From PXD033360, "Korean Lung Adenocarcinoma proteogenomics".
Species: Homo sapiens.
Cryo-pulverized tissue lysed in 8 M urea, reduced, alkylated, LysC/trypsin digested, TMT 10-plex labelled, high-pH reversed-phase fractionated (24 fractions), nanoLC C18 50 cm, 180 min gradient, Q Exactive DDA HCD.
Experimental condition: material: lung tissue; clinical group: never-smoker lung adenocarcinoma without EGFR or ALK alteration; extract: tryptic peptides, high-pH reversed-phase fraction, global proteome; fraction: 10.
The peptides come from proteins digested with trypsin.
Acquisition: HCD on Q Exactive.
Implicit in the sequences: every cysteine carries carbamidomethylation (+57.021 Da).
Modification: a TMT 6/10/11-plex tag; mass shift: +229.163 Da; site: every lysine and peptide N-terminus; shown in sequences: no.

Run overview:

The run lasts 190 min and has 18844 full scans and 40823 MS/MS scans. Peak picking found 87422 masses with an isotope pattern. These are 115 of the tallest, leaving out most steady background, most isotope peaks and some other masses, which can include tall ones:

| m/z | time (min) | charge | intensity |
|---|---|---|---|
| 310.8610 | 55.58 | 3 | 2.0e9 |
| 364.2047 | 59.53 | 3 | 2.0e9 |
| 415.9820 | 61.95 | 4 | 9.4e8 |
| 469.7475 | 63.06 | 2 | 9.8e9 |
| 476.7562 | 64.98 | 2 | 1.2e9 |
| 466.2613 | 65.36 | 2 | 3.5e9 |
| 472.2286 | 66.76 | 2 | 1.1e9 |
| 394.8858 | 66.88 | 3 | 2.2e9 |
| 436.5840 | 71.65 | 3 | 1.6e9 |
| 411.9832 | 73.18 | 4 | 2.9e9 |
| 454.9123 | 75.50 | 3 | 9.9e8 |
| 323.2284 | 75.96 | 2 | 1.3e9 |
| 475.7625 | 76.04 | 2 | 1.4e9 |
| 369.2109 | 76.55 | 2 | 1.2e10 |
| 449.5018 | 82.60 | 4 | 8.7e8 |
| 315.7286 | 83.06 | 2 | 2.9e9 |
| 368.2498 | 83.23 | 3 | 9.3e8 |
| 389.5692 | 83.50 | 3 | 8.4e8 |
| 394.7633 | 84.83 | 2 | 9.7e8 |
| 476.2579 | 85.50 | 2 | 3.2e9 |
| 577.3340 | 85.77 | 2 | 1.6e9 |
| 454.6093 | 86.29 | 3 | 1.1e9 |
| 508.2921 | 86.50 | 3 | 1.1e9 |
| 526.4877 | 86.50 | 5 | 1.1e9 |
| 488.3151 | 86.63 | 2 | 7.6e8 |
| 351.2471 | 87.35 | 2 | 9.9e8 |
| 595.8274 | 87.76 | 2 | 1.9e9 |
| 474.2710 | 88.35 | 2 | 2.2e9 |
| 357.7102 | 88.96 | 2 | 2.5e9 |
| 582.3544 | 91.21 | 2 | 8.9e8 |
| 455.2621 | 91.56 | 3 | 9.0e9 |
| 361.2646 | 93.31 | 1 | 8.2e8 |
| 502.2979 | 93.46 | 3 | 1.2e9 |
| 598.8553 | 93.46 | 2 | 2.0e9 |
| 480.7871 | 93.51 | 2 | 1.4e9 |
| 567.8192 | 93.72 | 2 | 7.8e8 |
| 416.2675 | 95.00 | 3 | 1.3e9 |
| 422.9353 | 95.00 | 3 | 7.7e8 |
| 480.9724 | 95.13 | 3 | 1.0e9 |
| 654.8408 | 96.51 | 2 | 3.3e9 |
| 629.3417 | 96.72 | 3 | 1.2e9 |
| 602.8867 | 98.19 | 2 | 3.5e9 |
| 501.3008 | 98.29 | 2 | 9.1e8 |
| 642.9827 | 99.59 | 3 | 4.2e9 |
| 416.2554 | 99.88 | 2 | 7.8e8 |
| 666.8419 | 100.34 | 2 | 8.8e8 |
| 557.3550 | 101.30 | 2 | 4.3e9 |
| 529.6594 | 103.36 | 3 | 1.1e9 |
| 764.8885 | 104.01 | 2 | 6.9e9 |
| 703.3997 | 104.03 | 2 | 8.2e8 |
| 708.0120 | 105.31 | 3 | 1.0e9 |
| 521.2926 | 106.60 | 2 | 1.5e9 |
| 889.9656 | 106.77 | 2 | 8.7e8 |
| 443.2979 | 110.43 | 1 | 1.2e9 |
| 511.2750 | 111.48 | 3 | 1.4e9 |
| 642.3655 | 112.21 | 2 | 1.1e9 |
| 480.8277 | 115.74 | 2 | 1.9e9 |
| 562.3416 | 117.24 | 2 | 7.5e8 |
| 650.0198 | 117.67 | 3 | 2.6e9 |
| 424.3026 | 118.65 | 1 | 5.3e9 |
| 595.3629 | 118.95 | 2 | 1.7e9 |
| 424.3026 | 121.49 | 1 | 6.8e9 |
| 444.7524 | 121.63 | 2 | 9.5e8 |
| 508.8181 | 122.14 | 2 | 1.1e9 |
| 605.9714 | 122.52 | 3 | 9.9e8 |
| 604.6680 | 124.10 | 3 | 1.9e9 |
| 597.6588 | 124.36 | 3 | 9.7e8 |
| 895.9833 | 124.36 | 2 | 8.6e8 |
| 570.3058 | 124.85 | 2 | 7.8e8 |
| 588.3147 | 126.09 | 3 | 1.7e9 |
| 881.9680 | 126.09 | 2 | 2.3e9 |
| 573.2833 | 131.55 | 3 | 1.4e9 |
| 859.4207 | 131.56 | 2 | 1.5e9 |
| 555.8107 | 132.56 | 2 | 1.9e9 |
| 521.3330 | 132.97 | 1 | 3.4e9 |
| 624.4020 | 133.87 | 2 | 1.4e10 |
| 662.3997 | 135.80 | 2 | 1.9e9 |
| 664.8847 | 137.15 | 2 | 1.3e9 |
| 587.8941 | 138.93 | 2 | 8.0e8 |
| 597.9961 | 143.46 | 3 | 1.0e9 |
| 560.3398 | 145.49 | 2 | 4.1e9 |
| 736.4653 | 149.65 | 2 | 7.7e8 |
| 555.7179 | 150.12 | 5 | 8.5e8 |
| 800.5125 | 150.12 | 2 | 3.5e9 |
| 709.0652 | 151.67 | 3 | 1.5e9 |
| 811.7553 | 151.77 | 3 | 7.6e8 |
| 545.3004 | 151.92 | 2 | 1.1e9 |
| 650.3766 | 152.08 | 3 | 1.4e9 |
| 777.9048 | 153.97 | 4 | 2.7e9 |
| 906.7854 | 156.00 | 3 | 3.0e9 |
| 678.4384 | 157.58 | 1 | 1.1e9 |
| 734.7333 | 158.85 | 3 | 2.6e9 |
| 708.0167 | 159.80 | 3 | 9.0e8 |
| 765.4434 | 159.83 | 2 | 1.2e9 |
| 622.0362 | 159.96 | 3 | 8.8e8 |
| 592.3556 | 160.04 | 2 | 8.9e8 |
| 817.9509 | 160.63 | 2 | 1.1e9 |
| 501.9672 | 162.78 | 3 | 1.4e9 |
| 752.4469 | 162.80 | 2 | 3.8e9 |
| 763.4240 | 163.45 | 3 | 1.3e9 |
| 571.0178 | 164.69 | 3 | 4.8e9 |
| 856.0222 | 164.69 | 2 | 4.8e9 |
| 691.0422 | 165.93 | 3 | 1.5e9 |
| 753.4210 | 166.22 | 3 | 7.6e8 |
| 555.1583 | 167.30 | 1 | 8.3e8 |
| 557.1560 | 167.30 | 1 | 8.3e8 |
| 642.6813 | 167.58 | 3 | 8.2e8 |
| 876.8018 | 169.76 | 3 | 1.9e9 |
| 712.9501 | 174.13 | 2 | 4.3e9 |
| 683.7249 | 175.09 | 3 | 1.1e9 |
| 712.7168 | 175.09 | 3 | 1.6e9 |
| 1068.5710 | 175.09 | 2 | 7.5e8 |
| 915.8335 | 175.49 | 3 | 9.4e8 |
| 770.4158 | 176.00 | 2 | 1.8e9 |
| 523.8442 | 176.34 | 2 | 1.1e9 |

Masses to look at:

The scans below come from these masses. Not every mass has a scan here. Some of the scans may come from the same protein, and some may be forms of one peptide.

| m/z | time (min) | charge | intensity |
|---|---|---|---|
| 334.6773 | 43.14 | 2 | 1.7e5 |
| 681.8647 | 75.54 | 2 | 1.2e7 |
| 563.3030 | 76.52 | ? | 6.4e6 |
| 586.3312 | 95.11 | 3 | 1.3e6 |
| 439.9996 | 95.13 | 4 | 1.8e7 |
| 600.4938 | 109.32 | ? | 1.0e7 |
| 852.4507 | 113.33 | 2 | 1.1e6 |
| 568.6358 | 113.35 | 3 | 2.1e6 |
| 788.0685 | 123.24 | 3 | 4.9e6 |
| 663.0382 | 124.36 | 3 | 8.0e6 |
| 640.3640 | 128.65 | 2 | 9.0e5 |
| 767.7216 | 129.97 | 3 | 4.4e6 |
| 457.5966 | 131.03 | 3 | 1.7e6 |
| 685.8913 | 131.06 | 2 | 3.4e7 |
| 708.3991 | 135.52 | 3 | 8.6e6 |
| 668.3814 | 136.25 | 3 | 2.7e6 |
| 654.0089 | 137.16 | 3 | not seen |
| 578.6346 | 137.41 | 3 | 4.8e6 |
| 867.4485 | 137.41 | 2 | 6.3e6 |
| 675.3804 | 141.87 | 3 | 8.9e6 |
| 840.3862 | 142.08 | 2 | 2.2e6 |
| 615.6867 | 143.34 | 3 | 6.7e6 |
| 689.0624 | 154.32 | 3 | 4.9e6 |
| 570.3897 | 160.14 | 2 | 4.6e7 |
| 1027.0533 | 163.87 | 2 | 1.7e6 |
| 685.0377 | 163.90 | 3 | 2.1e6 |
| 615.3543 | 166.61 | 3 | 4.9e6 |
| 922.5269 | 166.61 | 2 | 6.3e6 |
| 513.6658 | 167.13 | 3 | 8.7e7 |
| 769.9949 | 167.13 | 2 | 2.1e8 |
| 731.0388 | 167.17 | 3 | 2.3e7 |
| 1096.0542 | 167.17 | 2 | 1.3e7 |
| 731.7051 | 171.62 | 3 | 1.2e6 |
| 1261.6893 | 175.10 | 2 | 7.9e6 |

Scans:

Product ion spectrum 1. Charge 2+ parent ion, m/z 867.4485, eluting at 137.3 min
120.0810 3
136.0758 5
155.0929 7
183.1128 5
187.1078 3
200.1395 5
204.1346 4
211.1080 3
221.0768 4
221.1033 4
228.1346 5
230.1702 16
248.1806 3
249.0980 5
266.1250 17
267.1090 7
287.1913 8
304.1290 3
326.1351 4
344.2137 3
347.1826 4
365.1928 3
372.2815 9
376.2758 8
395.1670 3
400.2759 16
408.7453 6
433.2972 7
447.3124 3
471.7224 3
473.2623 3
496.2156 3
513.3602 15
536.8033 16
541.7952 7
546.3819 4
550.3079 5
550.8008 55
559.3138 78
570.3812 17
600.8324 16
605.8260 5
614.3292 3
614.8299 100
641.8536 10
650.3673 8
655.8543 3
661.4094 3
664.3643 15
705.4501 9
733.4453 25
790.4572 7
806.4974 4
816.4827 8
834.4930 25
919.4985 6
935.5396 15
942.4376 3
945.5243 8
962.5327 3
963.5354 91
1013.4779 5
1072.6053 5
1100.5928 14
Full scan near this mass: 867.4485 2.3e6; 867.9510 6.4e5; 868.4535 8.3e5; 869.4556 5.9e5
Call: GILGYTEHQVVSSD [99%]
Source protein: Glyceraldehyde-3-phosphate dehydrogenase (GAPDH, P04406)
Peak assignments: y2 at 221.0768; b1 at 287.1913; b2 at 400.2759; b3 at 513.3602; b4 at 570.3812; b5 at 733.4453; b6 at 834.4930; b7 at 963.5354; b8 at 1100.5928; b8++ at 550.8008; b9++ at 614.8299; b10++ at 664.3643; b6-H2O at 816.4827; b7-H2O at 945.5243; b8-H2O++ at 541.7952; b9-H2O++ at 605.8260; b10-NH3++ at 655.8543; a2 at 372.2815; a5 at 705.4501; a6 at 806.4974; a7 at 935.5396; a8 at 1072.6053; int(VS) at 187.1078; int(QV-CO) at 200.1395; int(QV) at 228.1346; int(EH-H2O) at 249.0980; int(HQ) at 266.1250; int(EH) at 267.1090; int(HQV) at 365.1928; int(EHQ) at 395.1670; int(TEHQ) at 496.2156; Imm-Y at 136.0758; whole tag at 230.1702

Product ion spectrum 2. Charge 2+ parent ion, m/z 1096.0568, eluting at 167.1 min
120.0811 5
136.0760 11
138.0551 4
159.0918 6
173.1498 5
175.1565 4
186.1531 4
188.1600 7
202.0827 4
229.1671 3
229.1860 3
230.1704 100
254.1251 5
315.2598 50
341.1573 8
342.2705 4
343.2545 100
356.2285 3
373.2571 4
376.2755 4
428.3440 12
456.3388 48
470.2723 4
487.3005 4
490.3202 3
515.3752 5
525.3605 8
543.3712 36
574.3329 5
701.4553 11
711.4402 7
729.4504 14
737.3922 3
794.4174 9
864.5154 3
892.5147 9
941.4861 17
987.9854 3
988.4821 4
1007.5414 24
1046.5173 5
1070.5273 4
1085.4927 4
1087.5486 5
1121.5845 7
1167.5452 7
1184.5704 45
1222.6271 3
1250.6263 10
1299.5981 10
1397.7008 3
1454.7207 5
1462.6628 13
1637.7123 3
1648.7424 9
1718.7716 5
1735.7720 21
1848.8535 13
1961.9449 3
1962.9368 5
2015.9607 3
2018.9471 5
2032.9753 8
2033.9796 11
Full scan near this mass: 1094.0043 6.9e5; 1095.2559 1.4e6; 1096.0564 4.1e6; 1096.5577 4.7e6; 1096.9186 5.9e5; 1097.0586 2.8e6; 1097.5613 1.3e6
Call: LISWYDNEFGYSNRVV [99%]
Source protein: Glyceraldehyde-3-phosphate dehydrogenase (GAPDH, P04406)
Peak assignments: y3 at 373.2571; y4 at 487.3005; y5 at 574.3329; y6 at 737.3922; y7 at 794.4174; y8 at 941.4861; y9 at 1070.5273; y10 at 1184.5704; y11 at 1299.5981; y12 at 1462.6628; y13 at 1648.7424; y14 at 1735.7720; y15 at 1848.8535; b1 at 343.2545; b2 at 456.3388; b3 at 543.3712; b4 at 729.4504; b5 at 892.5147; b6 at 1007.5414; b7 at 1121.5845; b8 at 1250.6263; b9 at 1397.7008; b10 at 1454.7207; b14++ at 987.9854; y3-NH3 at 356.2285; y4-NH3 at 470.2723; y10-NH3 at 1167.5452; b3-H2O at 525.3605; b4-H2O at 711.4402; a1 at 315.2598; a2 at 428.3440; a3 at 515.3752; a4 at 701.4553; a5 at 864.5154; a8 at 1222.6271; p-NH3++ at 1087.5486; int(SN) at 202.0827; Imm-F at 120.0811; Imm-Y at 136.0760; Imm-W at 159.0918; whole tag at 230.1704; b14++ 13C at 988.4821

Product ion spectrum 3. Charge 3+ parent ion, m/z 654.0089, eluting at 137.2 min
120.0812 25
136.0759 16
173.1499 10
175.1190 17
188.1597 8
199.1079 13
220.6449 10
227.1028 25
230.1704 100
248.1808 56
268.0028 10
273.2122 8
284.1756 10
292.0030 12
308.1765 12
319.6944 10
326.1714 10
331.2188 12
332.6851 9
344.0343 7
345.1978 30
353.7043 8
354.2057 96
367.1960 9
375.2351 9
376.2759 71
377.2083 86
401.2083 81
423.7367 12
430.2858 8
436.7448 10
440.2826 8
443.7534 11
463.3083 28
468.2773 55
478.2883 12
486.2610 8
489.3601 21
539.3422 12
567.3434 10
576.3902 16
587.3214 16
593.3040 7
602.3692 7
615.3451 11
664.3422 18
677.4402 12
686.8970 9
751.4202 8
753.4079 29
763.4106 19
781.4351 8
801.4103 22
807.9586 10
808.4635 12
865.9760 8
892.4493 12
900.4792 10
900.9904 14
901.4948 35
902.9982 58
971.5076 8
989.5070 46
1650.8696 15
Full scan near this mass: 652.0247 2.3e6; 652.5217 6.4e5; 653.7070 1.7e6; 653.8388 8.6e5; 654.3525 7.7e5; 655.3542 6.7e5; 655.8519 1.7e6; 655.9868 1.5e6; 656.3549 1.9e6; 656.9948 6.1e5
Call: THVADFAPEVAW(diox)VTR [90%]
Source protein: Bifunctional glutamate/proline--tRNA ligase (EPRS1, P07814)
Peak assignments: y1 at 175.1190; y3 at 375.2351; y4 at 593.3040; y5 at 664.3422; y6 at 763.4106; y7 at 892.4493; y8 at 989.5070; b1 at 331.2188; b2 at 468.2773; b3 at 567.3434; b3++ at 284.1756; b4++ at 319.6944; b5 at 753.4079; b5++ at 377.2083; b6 at 900.4792; b7 at 971.5076; b7++ at 486.2610; a2 at 440.2826; int(PEV) at 326.1714; Imm-F at 120.0812; whole tag at 230.1704

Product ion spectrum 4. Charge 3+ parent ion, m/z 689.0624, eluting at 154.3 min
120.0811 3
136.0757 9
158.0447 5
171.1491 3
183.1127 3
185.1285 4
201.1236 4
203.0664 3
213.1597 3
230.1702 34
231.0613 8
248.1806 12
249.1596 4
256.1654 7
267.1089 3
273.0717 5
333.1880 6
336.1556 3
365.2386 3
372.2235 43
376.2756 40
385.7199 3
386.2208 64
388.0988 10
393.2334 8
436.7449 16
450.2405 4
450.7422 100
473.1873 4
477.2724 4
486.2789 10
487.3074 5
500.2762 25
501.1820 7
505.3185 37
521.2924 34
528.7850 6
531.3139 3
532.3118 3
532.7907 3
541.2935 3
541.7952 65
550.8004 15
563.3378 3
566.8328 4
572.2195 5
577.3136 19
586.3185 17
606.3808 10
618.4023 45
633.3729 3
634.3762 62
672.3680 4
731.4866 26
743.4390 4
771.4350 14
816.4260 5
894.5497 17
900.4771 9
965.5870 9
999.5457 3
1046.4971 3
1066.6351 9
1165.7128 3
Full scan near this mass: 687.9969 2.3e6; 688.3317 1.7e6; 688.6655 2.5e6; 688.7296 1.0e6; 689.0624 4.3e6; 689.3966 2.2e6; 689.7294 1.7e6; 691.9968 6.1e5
Call: YQLHEVTAYLLEK [99%]
Source protein: Vacuolar protein sorting-associated protein 8 homolog (VPS8, Q8N3P4)
Peak assignments: y1 at 376.2756; y2 at 505.3185; y3 at 618.4023; y4 at 731.4866; y5 at 894.5497; y6 at 965.5870; y7 at 1066.6351; y8 at 1165.7128; b1 at 393.2334; b2 at 521.2924; b3 at 634.3762; b4 at 771.4350; b4++ at 386.2208; b5 at 900.4771; b5++ at 450.7422; b6 at 999.5457; b6++ at 500.2762; b7++ at 550.8004; b8++ at 586.3185; y2-H2O at 487.3074; b7-H2O++ at 541.7952; b8-H2O++ at 577.3136; a1 at 365.2386; a3 at 606.3808; a4 at 743.4390; int(VT-H2O) at 183.1127; int(VT) at 201.1236; int(HE) at 267.1089; int(TAY) at 336.1556; Imm-Y at 136.0757; whole tag at 230.1702

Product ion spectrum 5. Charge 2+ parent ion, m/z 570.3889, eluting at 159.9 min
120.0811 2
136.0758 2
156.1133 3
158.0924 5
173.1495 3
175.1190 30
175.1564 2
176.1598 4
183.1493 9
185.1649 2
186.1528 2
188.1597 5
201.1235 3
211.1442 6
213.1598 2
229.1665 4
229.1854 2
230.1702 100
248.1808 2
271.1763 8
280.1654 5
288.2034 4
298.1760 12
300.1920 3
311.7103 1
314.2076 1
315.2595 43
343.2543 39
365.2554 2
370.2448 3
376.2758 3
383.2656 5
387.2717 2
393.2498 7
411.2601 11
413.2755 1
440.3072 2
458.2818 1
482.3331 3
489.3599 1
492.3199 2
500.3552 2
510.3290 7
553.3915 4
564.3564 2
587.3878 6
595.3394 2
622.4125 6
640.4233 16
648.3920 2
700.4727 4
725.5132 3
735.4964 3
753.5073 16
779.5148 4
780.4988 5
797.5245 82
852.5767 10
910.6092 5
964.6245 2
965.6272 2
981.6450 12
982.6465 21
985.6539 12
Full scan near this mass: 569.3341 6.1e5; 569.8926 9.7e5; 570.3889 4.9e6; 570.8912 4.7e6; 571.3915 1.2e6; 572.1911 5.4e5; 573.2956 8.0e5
Call: IPISLVLR [99%]
Source protein: Serine/threonine-protein kinase OSR1 (OXSR1, O95747)
Peak assignments: y1 at 175.1190; y2 at 288.2034; y3 at 387.2717; y4 at 500.3552; y5 at 587.3878; y6 at 700.4727; y7 at 797.5245; b1 at 343.2543; b2 at 440.3072; b3 at 553.3915; b4 at 640.4233; b5 at 753.5073; b6 at 852.5767; y1-NH3 at 158.0924; y2-NH3 at 271.1763; y3-NH3 at 370.2448; y7-H2O at 779.5148; y7-NH3 at 780.4988; b4-H2O at 622.4125; b5-H2O at 735.4964; a1 at 315.2595; a5 at 725.5132; int(PI-CO) at 183.1493; int(LV-CO) at 185.1649; int(IS) at 201.1235; int(PI) at 211.1442; int(LV) at 213.1598; int(PIS-H2O) at 280.1654; int(PIS) at 298.1760; int(SLV) at 300.1920; int(ISL) at 314.2076; int(PISL) at 411.2601; int(ISLV) at 413.2755; int(PISLV) at 510.3290; whole tag at 230.1702

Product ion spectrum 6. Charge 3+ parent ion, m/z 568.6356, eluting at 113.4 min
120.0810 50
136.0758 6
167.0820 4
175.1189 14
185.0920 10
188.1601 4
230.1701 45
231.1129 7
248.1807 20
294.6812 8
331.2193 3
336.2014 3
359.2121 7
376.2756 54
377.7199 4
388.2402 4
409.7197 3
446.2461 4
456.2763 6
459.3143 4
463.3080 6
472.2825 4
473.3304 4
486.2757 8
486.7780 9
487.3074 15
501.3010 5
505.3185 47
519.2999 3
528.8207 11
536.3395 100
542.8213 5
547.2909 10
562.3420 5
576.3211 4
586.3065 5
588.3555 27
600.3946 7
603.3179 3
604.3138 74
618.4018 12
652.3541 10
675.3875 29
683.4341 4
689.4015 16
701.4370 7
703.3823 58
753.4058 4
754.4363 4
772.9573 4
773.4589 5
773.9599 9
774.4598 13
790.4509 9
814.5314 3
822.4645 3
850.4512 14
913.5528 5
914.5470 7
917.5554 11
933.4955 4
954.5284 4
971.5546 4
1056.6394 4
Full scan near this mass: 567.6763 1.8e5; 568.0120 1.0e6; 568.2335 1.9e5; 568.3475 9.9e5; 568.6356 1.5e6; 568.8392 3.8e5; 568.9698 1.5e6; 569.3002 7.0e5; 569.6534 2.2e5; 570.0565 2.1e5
Call: ESTGVFTTM(ox)EK [99%]
Source protein: Glyceraldehyde-3-phosphate dehydrogenase (GAPDH, P04406)
Peak assignments: y1 at 376.2756; y2 at 505.3185; y3 at 652.3541; y4 at 753.4058; b1 at 359.2121; b2 at 446.2461; b3 at 547.2909; b4 at 604.3138; b5 at 703.3823; b6 at 850.4512; y2-H2O at 487.3074; y3-CH4SO at 588.3555; y4-CH4SO at 689.4015; y5-CH4SO at 790.4509; b4-H2O at 586.3065; b7-H2O at 933.4955; a1 at 331.2193; a3 at 519.2999; a4 at 576.3211; a5 at 675.3875; Imm-F at 120.0810; whole tag at 230.1701

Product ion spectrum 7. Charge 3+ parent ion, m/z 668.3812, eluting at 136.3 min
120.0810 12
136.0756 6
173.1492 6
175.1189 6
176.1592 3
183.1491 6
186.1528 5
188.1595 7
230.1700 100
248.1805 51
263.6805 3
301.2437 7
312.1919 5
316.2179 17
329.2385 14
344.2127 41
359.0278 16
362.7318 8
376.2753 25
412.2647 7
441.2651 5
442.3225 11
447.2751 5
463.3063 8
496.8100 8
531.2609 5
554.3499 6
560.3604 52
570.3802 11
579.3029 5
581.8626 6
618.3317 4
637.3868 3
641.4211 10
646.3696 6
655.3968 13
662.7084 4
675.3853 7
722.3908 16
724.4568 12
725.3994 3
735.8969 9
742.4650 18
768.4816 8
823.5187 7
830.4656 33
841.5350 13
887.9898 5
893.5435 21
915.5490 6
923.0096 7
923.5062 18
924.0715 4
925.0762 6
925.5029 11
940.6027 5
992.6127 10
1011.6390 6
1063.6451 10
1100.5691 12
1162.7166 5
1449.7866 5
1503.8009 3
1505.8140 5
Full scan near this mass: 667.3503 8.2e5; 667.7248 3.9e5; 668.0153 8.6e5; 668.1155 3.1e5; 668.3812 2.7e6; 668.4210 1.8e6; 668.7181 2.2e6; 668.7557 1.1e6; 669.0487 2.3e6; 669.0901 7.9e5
Call: NPITIFQERDPSK [99%]
Source protein: Glyceraldehyde-3-phosphate dehydrogenase (GAPDH, P04406)
Peak assignments: y1 at 376.2753; y2 at 463.3063; y3 at 560.3604; y4 at 675.3853; y8++ at 618.3317; y10 at 1449.7866; y10++ at 725.3994; y12++ at 830.4656; b1 at 344.2127; b2 at 441.2651; b3 at 554.3499; b4 at 655.3968; b5 at 768.4816; b6 at 915.5490; b10++ at 722.3908; b4-H2O at 637.3868; a1 at 316.2179; p-NH3+++ at 662.7084; int(PIT) at 312.1919; Imm-F at 120.0810; whole tag at 230.1700

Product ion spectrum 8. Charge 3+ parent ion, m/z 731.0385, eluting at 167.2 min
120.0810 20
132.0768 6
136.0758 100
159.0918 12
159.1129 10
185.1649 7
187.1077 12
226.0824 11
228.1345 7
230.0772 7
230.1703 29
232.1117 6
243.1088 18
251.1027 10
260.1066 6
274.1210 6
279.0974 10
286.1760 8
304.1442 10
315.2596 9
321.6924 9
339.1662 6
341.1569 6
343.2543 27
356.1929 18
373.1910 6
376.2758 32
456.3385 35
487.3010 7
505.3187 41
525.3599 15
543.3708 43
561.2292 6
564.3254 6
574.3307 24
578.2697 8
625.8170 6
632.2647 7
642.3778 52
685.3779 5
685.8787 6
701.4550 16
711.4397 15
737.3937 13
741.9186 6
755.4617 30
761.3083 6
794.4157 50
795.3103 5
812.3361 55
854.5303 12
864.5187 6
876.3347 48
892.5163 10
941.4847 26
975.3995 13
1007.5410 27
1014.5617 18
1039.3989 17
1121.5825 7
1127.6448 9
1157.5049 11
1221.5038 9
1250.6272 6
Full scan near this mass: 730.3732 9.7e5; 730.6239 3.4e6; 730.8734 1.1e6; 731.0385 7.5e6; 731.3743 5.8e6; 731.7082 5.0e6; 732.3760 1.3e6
The same neutral mass as scan 2, in a different charge state and at about the same time. Shared peaks include that scan's b6, b7, b8, y4, y5, y6, y7 and y8.
Call: LISWYDNEFGYSNRVV [99%]
Source protein: Glyceraldehyde-3-phosphate dehydrogenase (GAPDH, P04406)
Peak assignments: y4 at 487.3010; y5 at 574.3307; y6 at 737.3937; y7 at 794.4157; y8 at 941.4847; b1 at 343.2543; b2 at 456.3385; b3 at 543.3708; b5 at 892.5163; b6 at 1007.5410; b7 at 1121.5825; b8 at 1250.6272; b3-H2O at 525.3599; b4-H2O at 711.4397; a1 at 315.2596; a5 at 864.5187; int(DN) at 230.0772; int(YS) at 251.1027; int(SW) at 274.1210; int(YD) at 279.0974; Imm-F at 120.0810; Imm-Y at 136.0758; Imm-W at 159.0918; whole tag at 230.1703

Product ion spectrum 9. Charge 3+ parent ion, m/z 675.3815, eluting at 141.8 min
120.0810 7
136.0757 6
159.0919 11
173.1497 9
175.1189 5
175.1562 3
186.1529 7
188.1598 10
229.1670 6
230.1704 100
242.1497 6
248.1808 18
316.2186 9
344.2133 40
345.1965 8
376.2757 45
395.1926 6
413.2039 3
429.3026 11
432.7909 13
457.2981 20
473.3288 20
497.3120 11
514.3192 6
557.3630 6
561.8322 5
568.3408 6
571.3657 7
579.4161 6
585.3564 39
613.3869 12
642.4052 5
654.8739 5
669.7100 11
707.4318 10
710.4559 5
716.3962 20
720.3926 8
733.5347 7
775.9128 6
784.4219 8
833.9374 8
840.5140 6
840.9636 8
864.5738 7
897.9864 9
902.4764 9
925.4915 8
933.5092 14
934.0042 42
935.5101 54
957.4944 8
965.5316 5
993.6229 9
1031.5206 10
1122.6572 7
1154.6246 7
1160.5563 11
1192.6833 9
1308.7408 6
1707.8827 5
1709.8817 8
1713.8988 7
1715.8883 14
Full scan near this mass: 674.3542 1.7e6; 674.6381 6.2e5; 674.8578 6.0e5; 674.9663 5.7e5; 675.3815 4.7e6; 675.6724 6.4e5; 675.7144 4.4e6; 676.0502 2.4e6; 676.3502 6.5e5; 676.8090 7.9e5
Call: NLQMWEEMKK [99%]
Source protein: Bifunctional glutamate/proline--tRNA ligase (EPRS1, P07814)
Peak assignments: y1 at 376.2757; y2 at 733.5347; y3 at 864.5738; y3++ at 432.7909; y4 at 993.6229; y4++ at 497.3120; y5 at 1122.6572; y5++ at 561.8322; y6 at 1308.7408; y6++ at 654.8739; y7++ at 720.3926; y8++ at 784.4219; y9++ at 840.9636; b1 at 344.2133; b2 at 457.2981; b3 at 585.3564; b4 at 716.3962; b5 at 902.4764; b6 at 1031.5206; b7 at 1160.5563; y8-NH3++ at 775.9128; a1 at 316.2186; a2 at 429.3026; a3 at 557.3630; p-NH3+++ at 669.7100; int(LQ) at 242.1497; Imm-W at 159.0919; whole tag at 230.1704

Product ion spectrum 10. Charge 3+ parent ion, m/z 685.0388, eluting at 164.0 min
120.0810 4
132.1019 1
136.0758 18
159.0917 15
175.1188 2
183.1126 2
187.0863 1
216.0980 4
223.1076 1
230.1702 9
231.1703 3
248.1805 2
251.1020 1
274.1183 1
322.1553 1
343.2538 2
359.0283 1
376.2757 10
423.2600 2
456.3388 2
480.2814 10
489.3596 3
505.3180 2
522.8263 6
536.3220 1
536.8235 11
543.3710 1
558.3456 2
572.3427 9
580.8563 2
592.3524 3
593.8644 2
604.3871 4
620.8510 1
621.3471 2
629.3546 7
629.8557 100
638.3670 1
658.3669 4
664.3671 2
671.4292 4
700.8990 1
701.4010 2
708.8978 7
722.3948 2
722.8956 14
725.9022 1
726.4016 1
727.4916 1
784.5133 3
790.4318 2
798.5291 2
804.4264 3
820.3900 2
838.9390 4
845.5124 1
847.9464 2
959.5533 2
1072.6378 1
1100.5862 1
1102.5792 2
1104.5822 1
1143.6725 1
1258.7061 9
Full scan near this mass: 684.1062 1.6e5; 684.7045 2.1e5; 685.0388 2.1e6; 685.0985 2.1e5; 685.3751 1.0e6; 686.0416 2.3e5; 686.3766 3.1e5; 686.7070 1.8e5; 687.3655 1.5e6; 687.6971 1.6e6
Call: KEENLADWYSQVI [99%]
Source protein: Bifunctional glutamate/proline--tRNA ligase (EPRS1, P07814)
Peak assignments: y1 at 132.1019; y2 at 231.1703; b3 at 845.5124; b3++ at 423.2600; b4 at 959.5533; b4++ at 480.2814; b5 at 1072.6378; b5++ at 536.8235; b6 at 1143.6725; b6++ at 572.3427; b7 at 1258.7061; b7++ at 629.8557; b8++ at 722.8956; b9++ at 804.4264; b10++ at 847.9464; b7-H2O++ at 620.8510; b7-NH3++ at 621.3471; b10-H2O++ at 838.9390; int(SQ) at 216.0980; int(YS-CO) at 223.1076; int(YS) at 251.1020; Imm-Y at 136.0758; Imm-W at 159.0917; whole tag at 230.1702

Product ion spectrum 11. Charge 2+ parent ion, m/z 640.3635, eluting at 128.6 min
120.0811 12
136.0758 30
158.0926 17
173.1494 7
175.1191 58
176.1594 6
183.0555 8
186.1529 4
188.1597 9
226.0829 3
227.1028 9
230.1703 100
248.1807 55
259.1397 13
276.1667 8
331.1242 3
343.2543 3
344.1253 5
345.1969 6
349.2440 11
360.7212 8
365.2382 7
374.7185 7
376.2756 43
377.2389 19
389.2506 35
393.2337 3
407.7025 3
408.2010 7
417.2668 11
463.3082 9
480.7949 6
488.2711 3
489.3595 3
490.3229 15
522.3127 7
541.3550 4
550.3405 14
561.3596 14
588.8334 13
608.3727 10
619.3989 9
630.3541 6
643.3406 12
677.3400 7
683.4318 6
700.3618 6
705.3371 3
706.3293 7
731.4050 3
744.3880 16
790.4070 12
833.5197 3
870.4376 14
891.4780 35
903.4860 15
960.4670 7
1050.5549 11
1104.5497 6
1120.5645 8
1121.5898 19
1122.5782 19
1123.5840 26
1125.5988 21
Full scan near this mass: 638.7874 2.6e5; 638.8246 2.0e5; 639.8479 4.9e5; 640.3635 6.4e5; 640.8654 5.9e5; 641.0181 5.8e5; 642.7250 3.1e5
Call: FLATGGDITR [99%]
Source protein: Serine/threonine-protein kinase OSR1 (OXSR1, O95747)
Peak assignments: y1 at 175.1191; y2 at 276.1667; y3 at 389.2506; y8 at 790.4070; y9 at 903.4860; b1 at 377.2389; b2 at 490.3229; b3 at 561.3596; b7 at 891.4780; y1-NH3 at 158.0926; y2-NH3 at 259.1397; a1 at 349.2440; int(TGGD) at 331.1242; Imm-F at 120.0811; whole tag at 230.1703

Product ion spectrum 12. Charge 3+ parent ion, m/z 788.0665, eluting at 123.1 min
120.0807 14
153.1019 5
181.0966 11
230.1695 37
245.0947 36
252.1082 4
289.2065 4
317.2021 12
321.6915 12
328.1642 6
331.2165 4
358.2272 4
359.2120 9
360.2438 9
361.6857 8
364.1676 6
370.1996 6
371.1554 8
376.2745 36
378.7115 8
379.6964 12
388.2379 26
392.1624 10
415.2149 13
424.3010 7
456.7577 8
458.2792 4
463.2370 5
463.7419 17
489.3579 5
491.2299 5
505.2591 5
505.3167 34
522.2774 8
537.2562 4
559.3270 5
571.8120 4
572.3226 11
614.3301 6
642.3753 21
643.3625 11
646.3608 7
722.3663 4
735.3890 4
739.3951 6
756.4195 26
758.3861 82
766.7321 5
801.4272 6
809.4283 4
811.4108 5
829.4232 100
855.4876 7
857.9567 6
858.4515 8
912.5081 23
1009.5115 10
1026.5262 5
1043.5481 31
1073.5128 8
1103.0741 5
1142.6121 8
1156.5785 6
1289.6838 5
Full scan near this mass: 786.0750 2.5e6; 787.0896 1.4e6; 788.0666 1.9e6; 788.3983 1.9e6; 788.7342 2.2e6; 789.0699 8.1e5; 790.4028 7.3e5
Call: SAPSADAPM(ox)FVMGVNHEK [95%]
Source protein: Glyceraldehyde-3-phosphate dehydrogenase (GAPDH, P04406)
Peak assignments: y1 at 376.2745; y2 at 505.3167; y3 at 642.3753; y3++ at 321.6915; y4 at 756.4195; y4++ at 378.7115; y5 at 855.4876; y6 at 912.5081; y6++ at 456.7577; y7 at 1043.5481; y7++ at 522.2774; y8 at 1142.6121; y8++ at 571.8120; y9 at 1289.6838; b1 at 317.2021; b2 at 388.2379; b4 at 572.3226; b5 at 643.3625; b6 at 758.3861; b7 at 829.4232; b9 at 1073.5128; y4-NH3 at 739.3951; y4-NH3++ at 370.1996; y7-NH3 at 1026.5262; b7-H2O at 811.4108; b9-CH4SO at 1009.5115; b10-CH4SO at 1156.5785; a1 at 289.2065; a2 at 360.2438; a7 at 801.4272; p-CH4SO+++ at 766.7321; int(PM(ox)) at 245.0947; int(NH) at 252.1082; int(PSAD) at 371.1554; int(PM(ox)F) at 392.1624; int(PM(ox)FV) at 491.2299; Imm-F at 120.0807; whole tag at 230.1695

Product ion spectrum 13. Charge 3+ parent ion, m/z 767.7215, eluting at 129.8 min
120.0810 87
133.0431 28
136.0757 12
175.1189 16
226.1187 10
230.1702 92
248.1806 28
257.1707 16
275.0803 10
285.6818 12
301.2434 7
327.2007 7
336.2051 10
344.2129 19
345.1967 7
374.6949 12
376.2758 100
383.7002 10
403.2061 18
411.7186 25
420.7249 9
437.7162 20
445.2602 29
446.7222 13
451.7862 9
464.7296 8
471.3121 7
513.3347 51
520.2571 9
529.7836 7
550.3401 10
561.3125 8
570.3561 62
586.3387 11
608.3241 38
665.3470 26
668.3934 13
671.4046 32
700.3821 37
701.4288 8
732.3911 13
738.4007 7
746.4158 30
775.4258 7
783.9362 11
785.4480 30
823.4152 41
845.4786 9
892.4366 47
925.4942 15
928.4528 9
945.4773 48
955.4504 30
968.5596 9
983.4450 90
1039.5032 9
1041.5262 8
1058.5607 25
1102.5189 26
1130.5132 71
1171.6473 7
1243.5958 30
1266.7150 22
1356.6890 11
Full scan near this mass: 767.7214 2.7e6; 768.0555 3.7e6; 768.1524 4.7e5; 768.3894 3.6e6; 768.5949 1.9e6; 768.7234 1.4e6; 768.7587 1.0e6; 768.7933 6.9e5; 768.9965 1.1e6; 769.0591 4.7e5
Call: NTYGTGCFLLCNTGHK [99%]
Source protein: Glycerol kinase (GK, P32189) (or a close relative)
Peak assignments: y1 at 376.2758; y2 at 513.3347; y2++ at 257.1707; y3 at 570.3561; y3++ at 285.6818; y4 at 671.4046; y4++ at 336.2051; y5 at 785.4480; y6 at 945.4773; y7 at 1058.5607; y7++ at 529.7836; y8 at 1171.6473; b1 at 344.2129; b2 at 445.2602; b3 at 608.3241; b4 at 665.3470; b6 at 823.4152; b7 at 983.4450; b8 at 1130.5132; b9 at 1243.5958; b10 at 1356.6890; y4-H2O++ at 327.2007; y6-NH3 at 928.4528; y6-NH3++ at 464.7296; y7-NH3 at 1041.5262; a7 at 955.4504; a8 at 1102.5189; int(CN) at 275.0803; Imm-F at 120.0810; Imm-C(cam) at 133.0431; Imm-Y at 136.0757; whole tag at 230.1702

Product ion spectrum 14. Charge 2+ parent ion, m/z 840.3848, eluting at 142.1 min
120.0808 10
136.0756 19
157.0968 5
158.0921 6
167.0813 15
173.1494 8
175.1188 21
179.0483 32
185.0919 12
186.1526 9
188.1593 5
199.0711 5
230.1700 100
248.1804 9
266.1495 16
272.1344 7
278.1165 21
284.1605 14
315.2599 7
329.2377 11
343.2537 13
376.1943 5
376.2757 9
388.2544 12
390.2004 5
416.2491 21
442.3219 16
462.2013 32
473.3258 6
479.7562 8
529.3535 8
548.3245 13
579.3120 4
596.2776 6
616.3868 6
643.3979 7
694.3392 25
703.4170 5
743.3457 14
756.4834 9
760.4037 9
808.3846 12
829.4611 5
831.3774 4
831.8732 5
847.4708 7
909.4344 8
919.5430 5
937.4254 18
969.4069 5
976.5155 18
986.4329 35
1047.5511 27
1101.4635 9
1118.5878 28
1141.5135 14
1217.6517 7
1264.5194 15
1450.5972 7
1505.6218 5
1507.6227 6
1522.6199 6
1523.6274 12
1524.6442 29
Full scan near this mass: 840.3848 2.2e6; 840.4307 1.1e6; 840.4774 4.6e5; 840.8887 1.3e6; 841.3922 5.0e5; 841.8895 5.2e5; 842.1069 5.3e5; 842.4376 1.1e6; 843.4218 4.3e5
Call: WYDNEFGYSNR [99%]
Source protein: Glyceraldehyde-3-phosphate dehydrogenase (GAPDH, P04406)
Peak assignments: y1 at 175.1188; y3 at 376.1943; y5 at 596.2776; y6 at 743.3457; y8 at 986.4329; y9 at 1101.4635; y10 at 1264.5194; b1 at 416.2491; b2 at 579.3120; b3 at 694.3392; b4 at 808.3846; b5 at 937.4254; b7 at 1141.5135; y1-NH3 at 158.0921; y2-NH3 at 272.1344; y8-NH3 at 969.4069; a1 at 388.2544; a5 at 909.4344; p-H2O++ at 831.3774; p-NH3++ at 831.8732; Imm-F at 120.0808; Imm-Y at 136.0756; whole tag at 230.1700

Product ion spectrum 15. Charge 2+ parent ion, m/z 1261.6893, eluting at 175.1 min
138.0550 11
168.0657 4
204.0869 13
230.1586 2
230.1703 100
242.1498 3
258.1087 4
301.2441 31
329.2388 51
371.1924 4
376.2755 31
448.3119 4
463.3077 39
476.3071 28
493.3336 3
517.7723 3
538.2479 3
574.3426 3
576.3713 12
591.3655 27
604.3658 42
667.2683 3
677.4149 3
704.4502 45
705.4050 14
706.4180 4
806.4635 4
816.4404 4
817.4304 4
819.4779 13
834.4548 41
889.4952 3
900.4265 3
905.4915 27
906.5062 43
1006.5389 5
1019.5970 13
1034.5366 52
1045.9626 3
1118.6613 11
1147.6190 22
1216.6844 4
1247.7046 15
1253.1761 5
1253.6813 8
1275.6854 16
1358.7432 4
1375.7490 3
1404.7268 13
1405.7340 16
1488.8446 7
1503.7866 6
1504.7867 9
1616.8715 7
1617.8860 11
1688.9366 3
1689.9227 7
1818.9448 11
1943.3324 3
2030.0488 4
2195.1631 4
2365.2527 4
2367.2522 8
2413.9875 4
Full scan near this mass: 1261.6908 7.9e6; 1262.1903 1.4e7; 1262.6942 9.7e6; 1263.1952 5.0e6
Call: VFQTEAELQEVISDLQSK [99%]
Source protein: DNA repair protein RAD50 (RAD50, Q92878)
Peak assignments: y1 at 376.2755; y2 at 463.3077; y3 at 591.3655; y4 at 704.4502; y5 at 819.4779; y6 at 906.5062; y7 at 1019.5970; y8 at 1118.6613; y9 at 1247.7046; y11 at 1488.8446; y12 at 1617.8860; y13 at 1688.9366; b1 at 329.2388; b2 at 476.3071; b3 at 604.3658; b5 at 834.4548; b6 at 905.4915; b7 at 1034.5366; b8 at 1147.6190; b9 at 1275.6854; b10 at 1404.7268; b11 at 1503.7866; b12 at 1616.8715; b14 at 1818.9448; y3-NH3 at 574.3426; y10-NH3 at 1358.7432; y16-NH3 at 2030.0488; b5-H2O at 816.4404; b5-NH3 at 817.4304; a1 at 301.2441; a2 at 448.3119; a3 at 576.3713; a5 at 806.4635; a7 at 1006.5389; p-NH3++ at 1253.1761; int(LQ) at 242.1498; int(QE) at 258.1087; int(ELQ) at 371.1924; whole tag at 230.1703; p-NH3++ 13C at 1253.6813; b10 13C at 1405.7340; b11 13C at 1504.7867

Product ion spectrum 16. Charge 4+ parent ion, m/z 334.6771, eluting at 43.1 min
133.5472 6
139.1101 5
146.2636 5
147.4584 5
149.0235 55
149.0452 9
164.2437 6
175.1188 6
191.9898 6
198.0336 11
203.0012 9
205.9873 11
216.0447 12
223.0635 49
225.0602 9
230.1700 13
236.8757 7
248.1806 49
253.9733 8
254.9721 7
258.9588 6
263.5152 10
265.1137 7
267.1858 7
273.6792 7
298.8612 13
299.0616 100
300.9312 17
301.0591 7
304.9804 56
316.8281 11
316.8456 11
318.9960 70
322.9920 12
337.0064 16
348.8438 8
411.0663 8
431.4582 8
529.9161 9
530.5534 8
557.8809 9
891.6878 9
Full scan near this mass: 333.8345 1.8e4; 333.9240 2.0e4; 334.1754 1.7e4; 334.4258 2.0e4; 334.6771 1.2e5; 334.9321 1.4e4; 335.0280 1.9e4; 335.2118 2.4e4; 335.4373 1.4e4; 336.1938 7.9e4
Call: unassigned

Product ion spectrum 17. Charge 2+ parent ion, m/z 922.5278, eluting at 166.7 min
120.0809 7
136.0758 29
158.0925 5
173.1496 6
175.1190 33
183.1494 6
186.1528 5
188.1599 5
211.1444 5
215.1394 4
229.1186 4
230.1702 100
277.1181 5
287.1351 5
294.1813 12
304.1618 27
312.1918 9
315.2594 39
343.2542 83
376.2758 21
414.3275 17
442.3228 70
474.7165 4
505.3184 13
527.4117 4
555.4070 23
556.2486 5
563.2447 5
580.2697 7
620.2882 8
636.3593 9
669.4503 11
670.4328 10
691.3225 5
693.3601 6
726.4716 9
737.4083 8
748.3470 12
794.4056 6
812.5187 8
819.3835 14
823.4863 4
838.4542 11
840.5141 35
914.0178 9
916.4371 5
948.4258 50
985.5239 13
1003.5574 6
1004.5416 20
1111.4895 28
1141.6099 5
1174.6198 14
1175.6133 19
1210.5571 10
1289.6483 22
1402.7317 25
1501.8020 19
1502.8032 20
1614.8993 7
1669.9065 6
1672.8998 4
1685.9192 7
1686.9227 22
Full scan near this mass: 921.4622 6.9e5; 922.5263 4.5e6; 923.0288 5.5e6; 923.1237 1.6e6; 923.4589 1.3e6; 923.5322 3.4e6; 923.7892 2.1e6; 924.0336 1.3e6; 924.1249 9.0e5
Call: LVINGNPITIFQ(deam)ER [98%]
Source protein: Glyceraldehyde-3-phosphate dehydrogenase (GAPDH, P04406)
Peak assignments: y1 at 175.1190; y2 at 304.1618; y4 at 580.2697; y5 at 693.3601; y6 at 794.4056; y8 at 1004.5416; y10 at 1175.6133; y11 at 1289.6483; y12 at 1402.7317; y13 at 1501.8020; b1 at 343.2542; b2 at 442.3228; b3 at 555.4070; b4 at 669.4503; b5 at 726.4716; b6 at 840.5141; y1-NH3 at 158.0925; y2-NH3 at 287.1351; y4-NH3 at 563.2447; b6-NH3 at 823.4863; a1 at 315.2594; a2 at 414.3275; a3 at 527.4117; a6 at 812.5187; p-NH3++ at 914.0178; int(PI-CO) at 183.1494; int(PI) at 211.1444; int(IT) at 215.1394; int(FQ(deam)) at 277.1181; int(PIT-H2O) at 294.1813; int(PIT) at 312.1918; Imm-F at 120.0809; whole tag at 230.1702; y13 13C at 1502.8032

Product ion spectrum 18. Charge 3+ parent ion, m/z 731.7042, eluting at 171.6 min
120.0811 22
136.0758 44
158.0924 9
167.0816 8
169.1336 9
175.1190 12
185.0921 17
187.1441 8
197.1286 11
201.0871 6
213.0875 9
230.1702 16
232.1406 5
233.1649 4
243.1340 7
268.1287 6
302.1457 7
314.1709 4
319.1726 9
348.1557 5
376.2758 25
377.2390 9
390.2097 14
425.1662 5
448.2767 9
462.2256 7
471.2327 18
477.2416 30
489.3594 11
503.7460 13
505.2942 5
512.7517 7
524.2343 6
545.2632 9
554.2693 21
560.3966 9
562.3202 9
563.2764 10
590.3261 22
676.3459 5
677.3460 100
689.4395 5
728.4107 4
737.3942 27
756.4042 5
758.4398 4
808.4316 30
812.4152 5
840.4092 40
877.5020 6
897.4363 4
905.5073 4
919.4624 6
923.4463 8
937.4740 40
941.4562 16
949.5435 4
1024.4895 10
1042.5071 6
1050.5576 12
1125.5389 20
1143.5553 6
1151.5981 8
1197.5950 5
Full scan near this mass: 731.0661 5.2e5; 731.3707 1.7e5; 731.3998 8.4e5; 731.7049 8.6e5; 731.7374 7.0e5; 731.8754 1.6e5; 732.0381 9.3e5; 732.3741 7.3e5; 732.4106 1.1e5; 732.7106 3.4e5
Call: FAGGDYTTTIEAFISASGR [99%]
Source protein: Bifunctional glutamate/proline--tRNA ligase (EPRS1, P07814)
Peak assignments: y1 at 175.1190; y2 at 232.1406; y3 at 319.1726; y4 at 390.2097; y5 at 477.2416; y6 at 590.3261; y7 at 737.3942; y8 at 808.4316; y9 at 937.4740; y10 at 1050.5576; y11 at 1151.5981; b1 at 377.2390; b2 at 448.2767; b3 at 505.2942; b4 at 562.3202; b5 at 677.3460; b6 at 840.4092; b7 at 941.4562; b8 at 1042.5071; b9 at 1143.5553; y1-NH3 at 158.0924; y3-NH3 at 302.1457; y9-H2O at 919.4624; b7-H2O at 923.4463; b8-H2O at 1024.4895; b9-H2O at 1125.5389; a6 at 812.4152; int(EA) at 201.0871; int(IE) at 243.1340; int(IEA) at 314.1709; int(EAF) at 348.1557; Imm-F at 120.0811; Imm-Y at 136.0758; whole tag at 230.1702

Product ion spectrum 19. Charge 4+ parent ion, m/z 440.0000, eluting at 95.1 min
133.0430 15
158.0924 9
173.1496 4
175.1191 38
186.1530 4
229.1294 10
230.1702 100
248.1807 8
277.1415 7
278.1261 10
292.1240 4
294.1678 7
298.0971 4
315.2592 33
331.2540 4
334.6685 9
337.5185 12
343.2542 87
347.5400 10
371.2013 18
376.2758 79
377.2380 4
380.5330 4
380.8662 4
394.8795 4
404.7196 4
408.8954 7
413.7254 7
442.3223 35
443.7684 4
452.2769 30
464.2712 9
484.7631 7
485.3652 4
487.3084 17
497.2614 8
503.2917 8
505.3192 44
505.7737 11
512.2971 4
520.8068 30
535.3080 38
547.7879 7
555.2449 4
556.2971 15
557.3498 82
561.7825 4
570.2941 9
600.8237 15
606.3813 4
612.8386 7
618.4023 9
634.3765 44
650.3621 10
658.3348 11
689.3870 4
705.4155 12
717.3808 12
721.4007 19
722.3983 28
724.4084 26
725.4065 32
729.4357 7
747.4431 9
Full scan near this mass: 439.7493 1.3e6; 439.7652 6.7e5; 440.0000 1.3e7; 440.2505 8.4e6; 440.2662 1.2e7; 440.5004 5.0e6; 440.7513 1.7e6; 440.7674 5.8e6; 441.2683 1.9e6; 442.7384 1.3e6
Call: LVDCHRELEK [99%]
Source protein: DNA repair protein RAD50 (RAD50, Q92878)
Peak assignments: y1 at 376.2758; y2 at 505.3192; y3 at 618.4023; y4 at 747.4431; y5++ at 452.2769; y6++ at 520.8068; y6+++ at 347.5400; y7++ at 600.8237; y8++ at 658.3348; b1 at 343.2542; b2 at 442.3223; b3 at 557.3498; b4 at 717.3808; b6++ at 505.7737; b6+++ at 337.5185; b7++ at 570.2941; b7+++ at 380.5330; y2-H2O at 487.3084; y4-H2O at 729.4357; y5-NH3++ at 443.7684; y6-NH3++ at 512.2971; b6-NH3++ at 497.2614; b7-NH3++ at 561.7825; a1 at 315.2592; a4 at 689.3870; int(HR) at 294.1678; int(CH) at 298.0971; Imm-C(cam) at 133.0430; whole tag at 230.1702; b7+++ 13C at 380.8662

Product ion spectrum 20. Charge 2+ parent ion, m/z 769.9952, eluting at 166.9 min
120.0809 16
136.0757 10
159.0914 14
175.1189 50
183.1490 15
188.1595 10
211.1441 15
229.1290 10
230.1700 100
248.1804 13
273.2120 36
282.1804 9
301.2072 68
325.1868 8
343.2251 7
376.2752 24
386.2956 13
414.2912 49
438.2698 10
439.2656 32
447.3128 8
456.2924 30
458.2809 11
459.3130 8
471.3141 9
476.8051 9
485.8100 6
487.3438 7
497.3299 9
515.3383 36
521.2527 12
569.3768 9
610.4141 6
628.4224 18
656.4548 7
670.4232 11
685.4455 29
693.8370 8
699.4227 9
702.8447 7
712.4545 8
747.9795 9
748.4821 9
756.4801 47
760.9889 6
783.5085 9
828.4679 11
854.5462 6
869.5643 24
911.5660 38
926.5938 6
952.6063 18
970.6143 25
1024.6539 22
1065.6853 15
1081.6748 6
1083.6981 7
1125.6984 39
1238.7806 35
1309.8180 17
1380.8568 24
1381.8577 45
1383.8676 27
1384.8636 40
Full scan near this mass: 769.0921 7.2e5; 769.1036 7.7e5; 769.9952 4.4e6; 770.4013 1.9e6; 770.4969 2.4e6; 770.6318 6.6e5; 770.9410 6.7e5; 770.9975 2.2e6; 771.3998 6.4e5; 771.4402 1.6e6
Call: ALTLGALTLPLAR [99%]
Source protein: Extended synaptotagmin-1 (ESYT1, Q9BSJ8)
Peak assignments: y1 at 175.1189; y4 at 456.2924; y5 at 569.3768; y6 at 670.4232; y7 at 783.5085; y8 at 854.5462; y9 at 911.5660; y10 at 1024.6539; y11 at 1125.6984; y12 at 1238.7806; b1 at 301.2072; b2 at 414.2912; b3 at 515.3383; b4 at 628.4224; b5 at 685.4455; b6 at 756.4801; b7 at 869.5643; b8 at 970.6143; b9 at 1083.6981; y2-NH3 at 229.1290; y4-NH3 at 439.2656; b3-H2O at 497.3299; b4-H2O at 610.4141; b8-H2O at 952.6063; b9-H2O at 1065.6853; a1 at 273.2120; a2 at 386.2956; a3 at 487.3438; p-H2O++ at 760.9889; int(LP-CO) at 183.1490; int(LP) at 211.1441; int(PLA) at 282.1804; whole tag at 230.1700

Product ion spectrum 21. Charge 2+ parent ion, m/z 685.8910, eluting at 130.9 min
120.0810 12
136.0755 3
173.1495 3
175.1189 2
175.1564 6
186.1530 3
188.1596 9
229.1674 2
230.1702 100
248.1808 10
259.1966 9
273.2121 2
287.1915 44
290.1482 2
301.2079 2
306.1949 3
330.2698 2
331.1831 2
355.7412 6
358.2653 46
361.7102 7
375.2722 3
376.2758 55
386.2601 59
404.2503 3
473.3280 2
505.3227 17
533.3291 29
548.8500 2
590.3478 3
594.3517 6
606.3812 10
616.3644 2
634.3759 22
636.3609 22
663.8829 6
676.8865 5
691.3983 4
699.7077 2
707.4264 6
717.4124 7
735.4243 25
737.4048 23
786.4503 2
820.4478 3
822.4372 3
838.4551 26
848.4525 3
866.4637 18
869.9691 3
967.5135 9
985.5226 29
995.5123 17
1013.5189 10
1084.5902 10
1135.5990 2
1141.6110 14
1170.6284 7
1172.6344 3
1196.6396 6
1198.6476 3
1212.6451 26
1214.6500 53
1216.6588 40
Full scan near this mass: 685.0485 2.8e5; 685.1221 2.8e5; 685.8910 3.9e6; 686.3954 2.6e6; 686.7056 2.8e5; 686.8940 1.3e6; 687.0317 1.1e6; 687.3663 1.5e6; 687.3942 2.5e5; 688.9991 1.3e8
Call: GVFTTMEK [99%]
Source protein: Glyceraldehyde-3-phosphate dehydrogenase (GAPDH, P04406)
Peak assignments: y1 at 376.2758; y2 at 505.3227; y3 at 636.3609; y4 at 737.4048; y5 at 838.4551; y6 at 985.5226; y7 at 1084.5902; b1 at 287.1915; b2 at 386.2601; b3 at 533.3291; b4 at 634.3759; b5 at 735.4243; b6 at 866.4637; b7 at 995.5123; y5-H2O at 820.4478; y6-H2O at 967.5135; b4-H2O at 616.3644; b5-H2O at 717.4124; b6-H2O at 848.4525; a1 at 259.1966; a2 at 358.2653; a4 at 606.3812; a5 at 707.4264; p-H2O++ at 676.8865; Imm-F at 120.0810; whole tag at 230.1702

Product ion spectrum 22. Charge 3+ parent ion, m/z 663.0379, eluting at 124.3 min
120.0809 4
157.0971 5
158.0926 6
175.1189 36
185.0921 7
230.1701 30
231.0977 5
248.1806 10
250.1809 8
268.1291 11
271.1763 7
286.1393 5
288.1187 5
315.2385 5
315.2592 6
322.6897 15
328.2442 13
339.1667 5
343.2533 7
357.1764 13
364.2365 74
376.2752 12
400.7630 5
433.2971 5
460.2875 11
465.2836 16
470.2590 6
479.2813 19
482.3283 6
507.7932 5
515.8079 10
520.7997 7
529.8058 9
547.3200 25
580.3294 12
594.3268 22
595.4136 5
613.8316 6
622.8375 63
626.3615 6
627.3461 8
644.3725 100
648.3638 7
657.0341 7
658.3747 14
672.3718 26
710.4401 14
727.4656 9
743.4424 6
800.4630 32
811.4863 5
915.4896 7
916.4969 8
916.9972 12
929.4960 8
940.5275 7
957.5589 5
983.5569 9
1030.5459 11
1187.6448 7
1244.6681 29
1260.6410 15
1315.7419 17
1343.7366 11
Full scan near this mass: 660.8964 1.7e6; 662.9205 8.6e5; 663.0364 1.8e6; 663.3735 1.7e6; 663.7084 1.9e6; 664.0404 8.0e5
Call: IRLDTETEGVPSTAIR [99%]
Source protein: Cyclin-dependent kinase 2 (CDK2, P24941)
Peak assignments: y1 at 175.1189; y4 at 460.2875; y5 at 547.3200; y6 at 644.3725; y6++ at 322.6897; y7 at 743.4424; y8 at 800.4630; y9 at 929.4960; y10 at 1030.5459; y12 at 1260.6410; b1 at 343.2533; b2++ at 250.1809; b4 at 727.4656; b4++ at 364.2365; b6 at 957.5589; b6++ at 479.2813; b7++ at 529.8058; b8 at 1187.6448; b8++ at 594.3268; b9 at 1244.6681; b9++ at 622.8375; b10 at 1343.7366; b10++ at 672.3718; y1-NH3 at 158.0926; y2-NH3 at 271.1763; y6-H2O at 626.3615; y6-NH3 at 627.3461; b2-NH3 at 482.3283; b3-NH3 at 595.4136; b4-NH3 at 710.4401; b5-NH3 at 811.4863; b6-NH3 at 940.5275; b7-H2O++ at 520.7997; b9-H2O++ at 613.8316; a1 at 315.2592; a10 at 1315.7419; p-H2O+++ at 657.0341; int(GV) at 157.0971; int(PS) at 185.0921; int(TE) at 231.0977; int(EGV-H2O) at 268.1291; int(EGV) at 286.1393; int(TEG) at 288.1187; int(PSTA) at 357.1764; int(PSTAI) at 470.2590; whole tag at 230.1701

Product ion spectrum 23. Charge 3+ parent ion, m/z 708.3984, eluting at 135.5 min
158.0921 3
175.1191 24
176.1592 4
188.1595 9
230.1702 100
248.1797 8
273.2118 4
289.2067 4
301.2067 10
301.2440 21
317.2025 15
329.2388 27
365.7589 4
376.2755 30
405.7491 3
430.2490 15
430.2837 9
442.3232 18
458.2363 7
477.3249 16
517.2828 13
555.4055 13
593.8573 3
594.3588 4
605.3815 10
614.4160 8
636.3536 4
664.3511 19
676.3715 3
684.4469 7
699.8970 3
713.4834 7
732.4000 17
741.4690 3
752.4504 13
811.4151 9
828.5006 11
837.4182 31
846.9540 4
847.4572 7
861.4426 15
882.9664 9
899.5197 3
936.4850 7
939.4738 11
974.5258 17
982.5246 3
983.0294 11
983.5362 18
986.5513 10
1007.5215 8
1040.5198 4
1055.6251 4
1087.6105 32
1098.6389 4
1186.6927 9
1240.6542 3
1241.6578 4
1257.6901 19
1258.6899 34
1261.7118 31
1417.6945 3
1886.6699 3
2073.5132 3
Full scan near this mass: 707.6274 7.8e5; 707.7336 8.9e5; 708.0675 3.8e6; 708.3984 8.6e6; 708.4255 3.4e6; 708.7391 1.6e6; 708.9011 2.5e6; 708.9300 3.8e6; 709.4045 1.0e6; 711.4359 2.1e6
Call: SLYDEVAAQGEVVRK isolated at M+1 [85%]
Source protein: Bifunctional glutamate/proline--tRNA ligase (EPRS1, P07814)
Peak assignments: y1 at 376.2755; y4++ at 365.7589; y9 at 1186.6927; y9++ at 593.8573; y13++ at 846.9540; b1 at 317.2025; b2 at 430.2837; b5 at 837.4182; b6 at 936.4850; b7 at 1007.5215; y3-NH3 at 614.4160; y4-NH3 at 713.4834; y8-NH3 at 1098.6389; a1 at 289.2067; whole tag at 230.1702; y9++ 13C at 594.3588; y13++ 13C at 847.4572

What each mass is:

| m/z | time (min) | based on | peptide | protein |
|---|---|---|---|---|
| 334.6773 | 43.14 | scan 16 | unlabelled | - |
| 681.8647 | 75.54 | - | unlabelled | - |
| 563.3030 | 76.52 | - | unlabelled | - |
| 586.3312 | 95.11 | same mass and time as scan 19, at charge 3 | LVDCHRELEK | RAD50 |
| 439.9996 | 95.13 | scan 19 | LVDCHRELEK | RAD50 |
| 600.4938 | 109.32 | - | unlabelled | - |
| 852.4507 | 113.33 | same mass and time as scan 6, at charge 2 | ESTGVFTTM(ox)EK | GAPDH |
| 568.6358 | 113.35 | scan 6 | ESTGVFTTM(ox)EK | GAPDH |
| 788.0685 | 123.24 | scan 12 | SAPSADAPM(ox)FVMGVNHEK | GAPDH |
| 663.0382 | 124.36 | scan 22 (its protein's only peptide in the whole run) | IRLDTETEGVPSTAIR | CDK2 (rests on one peptide) |
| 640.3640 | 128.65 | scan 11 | FLATGGDITR | OXSR1 |
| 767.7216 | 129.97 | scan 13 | NTYGTGCFLLCNTGHK | GK (or a close relative) |
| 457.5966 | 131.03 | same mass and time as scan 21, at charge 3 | GVFTTMEK | GAPDH |
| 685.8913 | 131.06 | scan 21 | GVFTTMEK | GAPDH |
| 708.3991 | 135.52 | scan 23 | SLYDEVAAQGEVVRK isolated at M+1 | EPRS1 |
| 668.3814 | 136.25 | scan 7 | NPITIFQERDPSK | GAPDH |
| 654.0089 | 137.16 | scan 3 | THVADFAPEVAW(diox)VTR | EPRS1 |
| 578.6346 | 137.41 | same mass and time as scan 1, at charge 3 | GILGYTEHQVVSSD | GAPDH |
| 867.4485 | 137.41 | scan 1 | GILGYTEHQVVSSD | GAPDH |
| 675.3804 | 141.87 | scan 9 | NLQMWEEMKK | EPRS1 |
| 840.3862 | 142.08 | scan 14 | WYDNEFGYSNR | GAPDH |
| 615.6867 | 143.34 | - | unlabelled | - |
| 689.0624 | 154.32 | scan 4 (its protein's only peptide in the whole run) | YQLHEVTAYLLEK | VPS8 (rests on one peptide) |
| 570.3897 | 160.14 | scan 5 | IPISLVLR | OXSR1 |
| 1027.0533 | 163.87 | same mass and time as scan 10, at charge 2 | KEENLADWYSQVI | EPRS1 |
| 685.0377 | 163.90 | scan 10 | KEENLADWYSQVI | EPRS1 |
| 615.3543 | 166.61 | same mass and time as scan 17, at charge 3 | LVINGNPITIFQ(deam)ER | GAPDH |
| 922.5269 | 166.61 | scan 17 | LVINGNPITIFQ(deam)ER | GAPDH |
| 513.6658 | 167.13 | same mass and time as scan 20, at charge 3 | ALTLGALTLPLAR | ESYT1 |
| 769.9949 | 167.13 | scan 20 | ALTLGALTLPLAR | ESYT1 |
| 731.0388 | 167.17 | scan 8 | LISWYDNEFGYSNRVV | GAPDH |
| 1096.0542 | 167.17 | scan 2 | LISWYDNEFGYSNRVV | GAPDH |
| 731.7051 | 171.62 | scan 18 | FAGGDYTTTIEAFISASGR | EPRS1 |
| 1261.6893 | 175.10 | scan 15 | VFQTEAELQEVISDLQSK | RAD50 |

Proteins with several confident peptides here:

- Scans 1, 2, 6, 7, 8, 12, 14, 17 and 21: 8 peptides of Glyceraldehyde-3-phosphate dehydrogenase (GAPDH, P04406). These scans cover residues 67-84, 97-107, 122-139, 272-285 and 310-325 of its 335 residues.
- Scans 3, 9, 10, 18 and 23: 5 peptides of Bifunctional glutamate/proline--tRNA ligase (EPRS1, P07814). These scans cover residues 319-328, 825-839, 1020-1032, 1092-1106 and 1216-1234 of its 1512 residues.
- Scans 5 and 11: 2 peptides of Serine/threonine-protein kinase OSR1 (OXSR1, O95747). These scans cover residues 170-179 and 432-439 of its 527 residues.
- Scans 15 and 19: 2 peptides of DNA repair protein RAD50 (RAD50, Q92878). These scans cover residues 322-331 and 687-704 of its 1312 residues.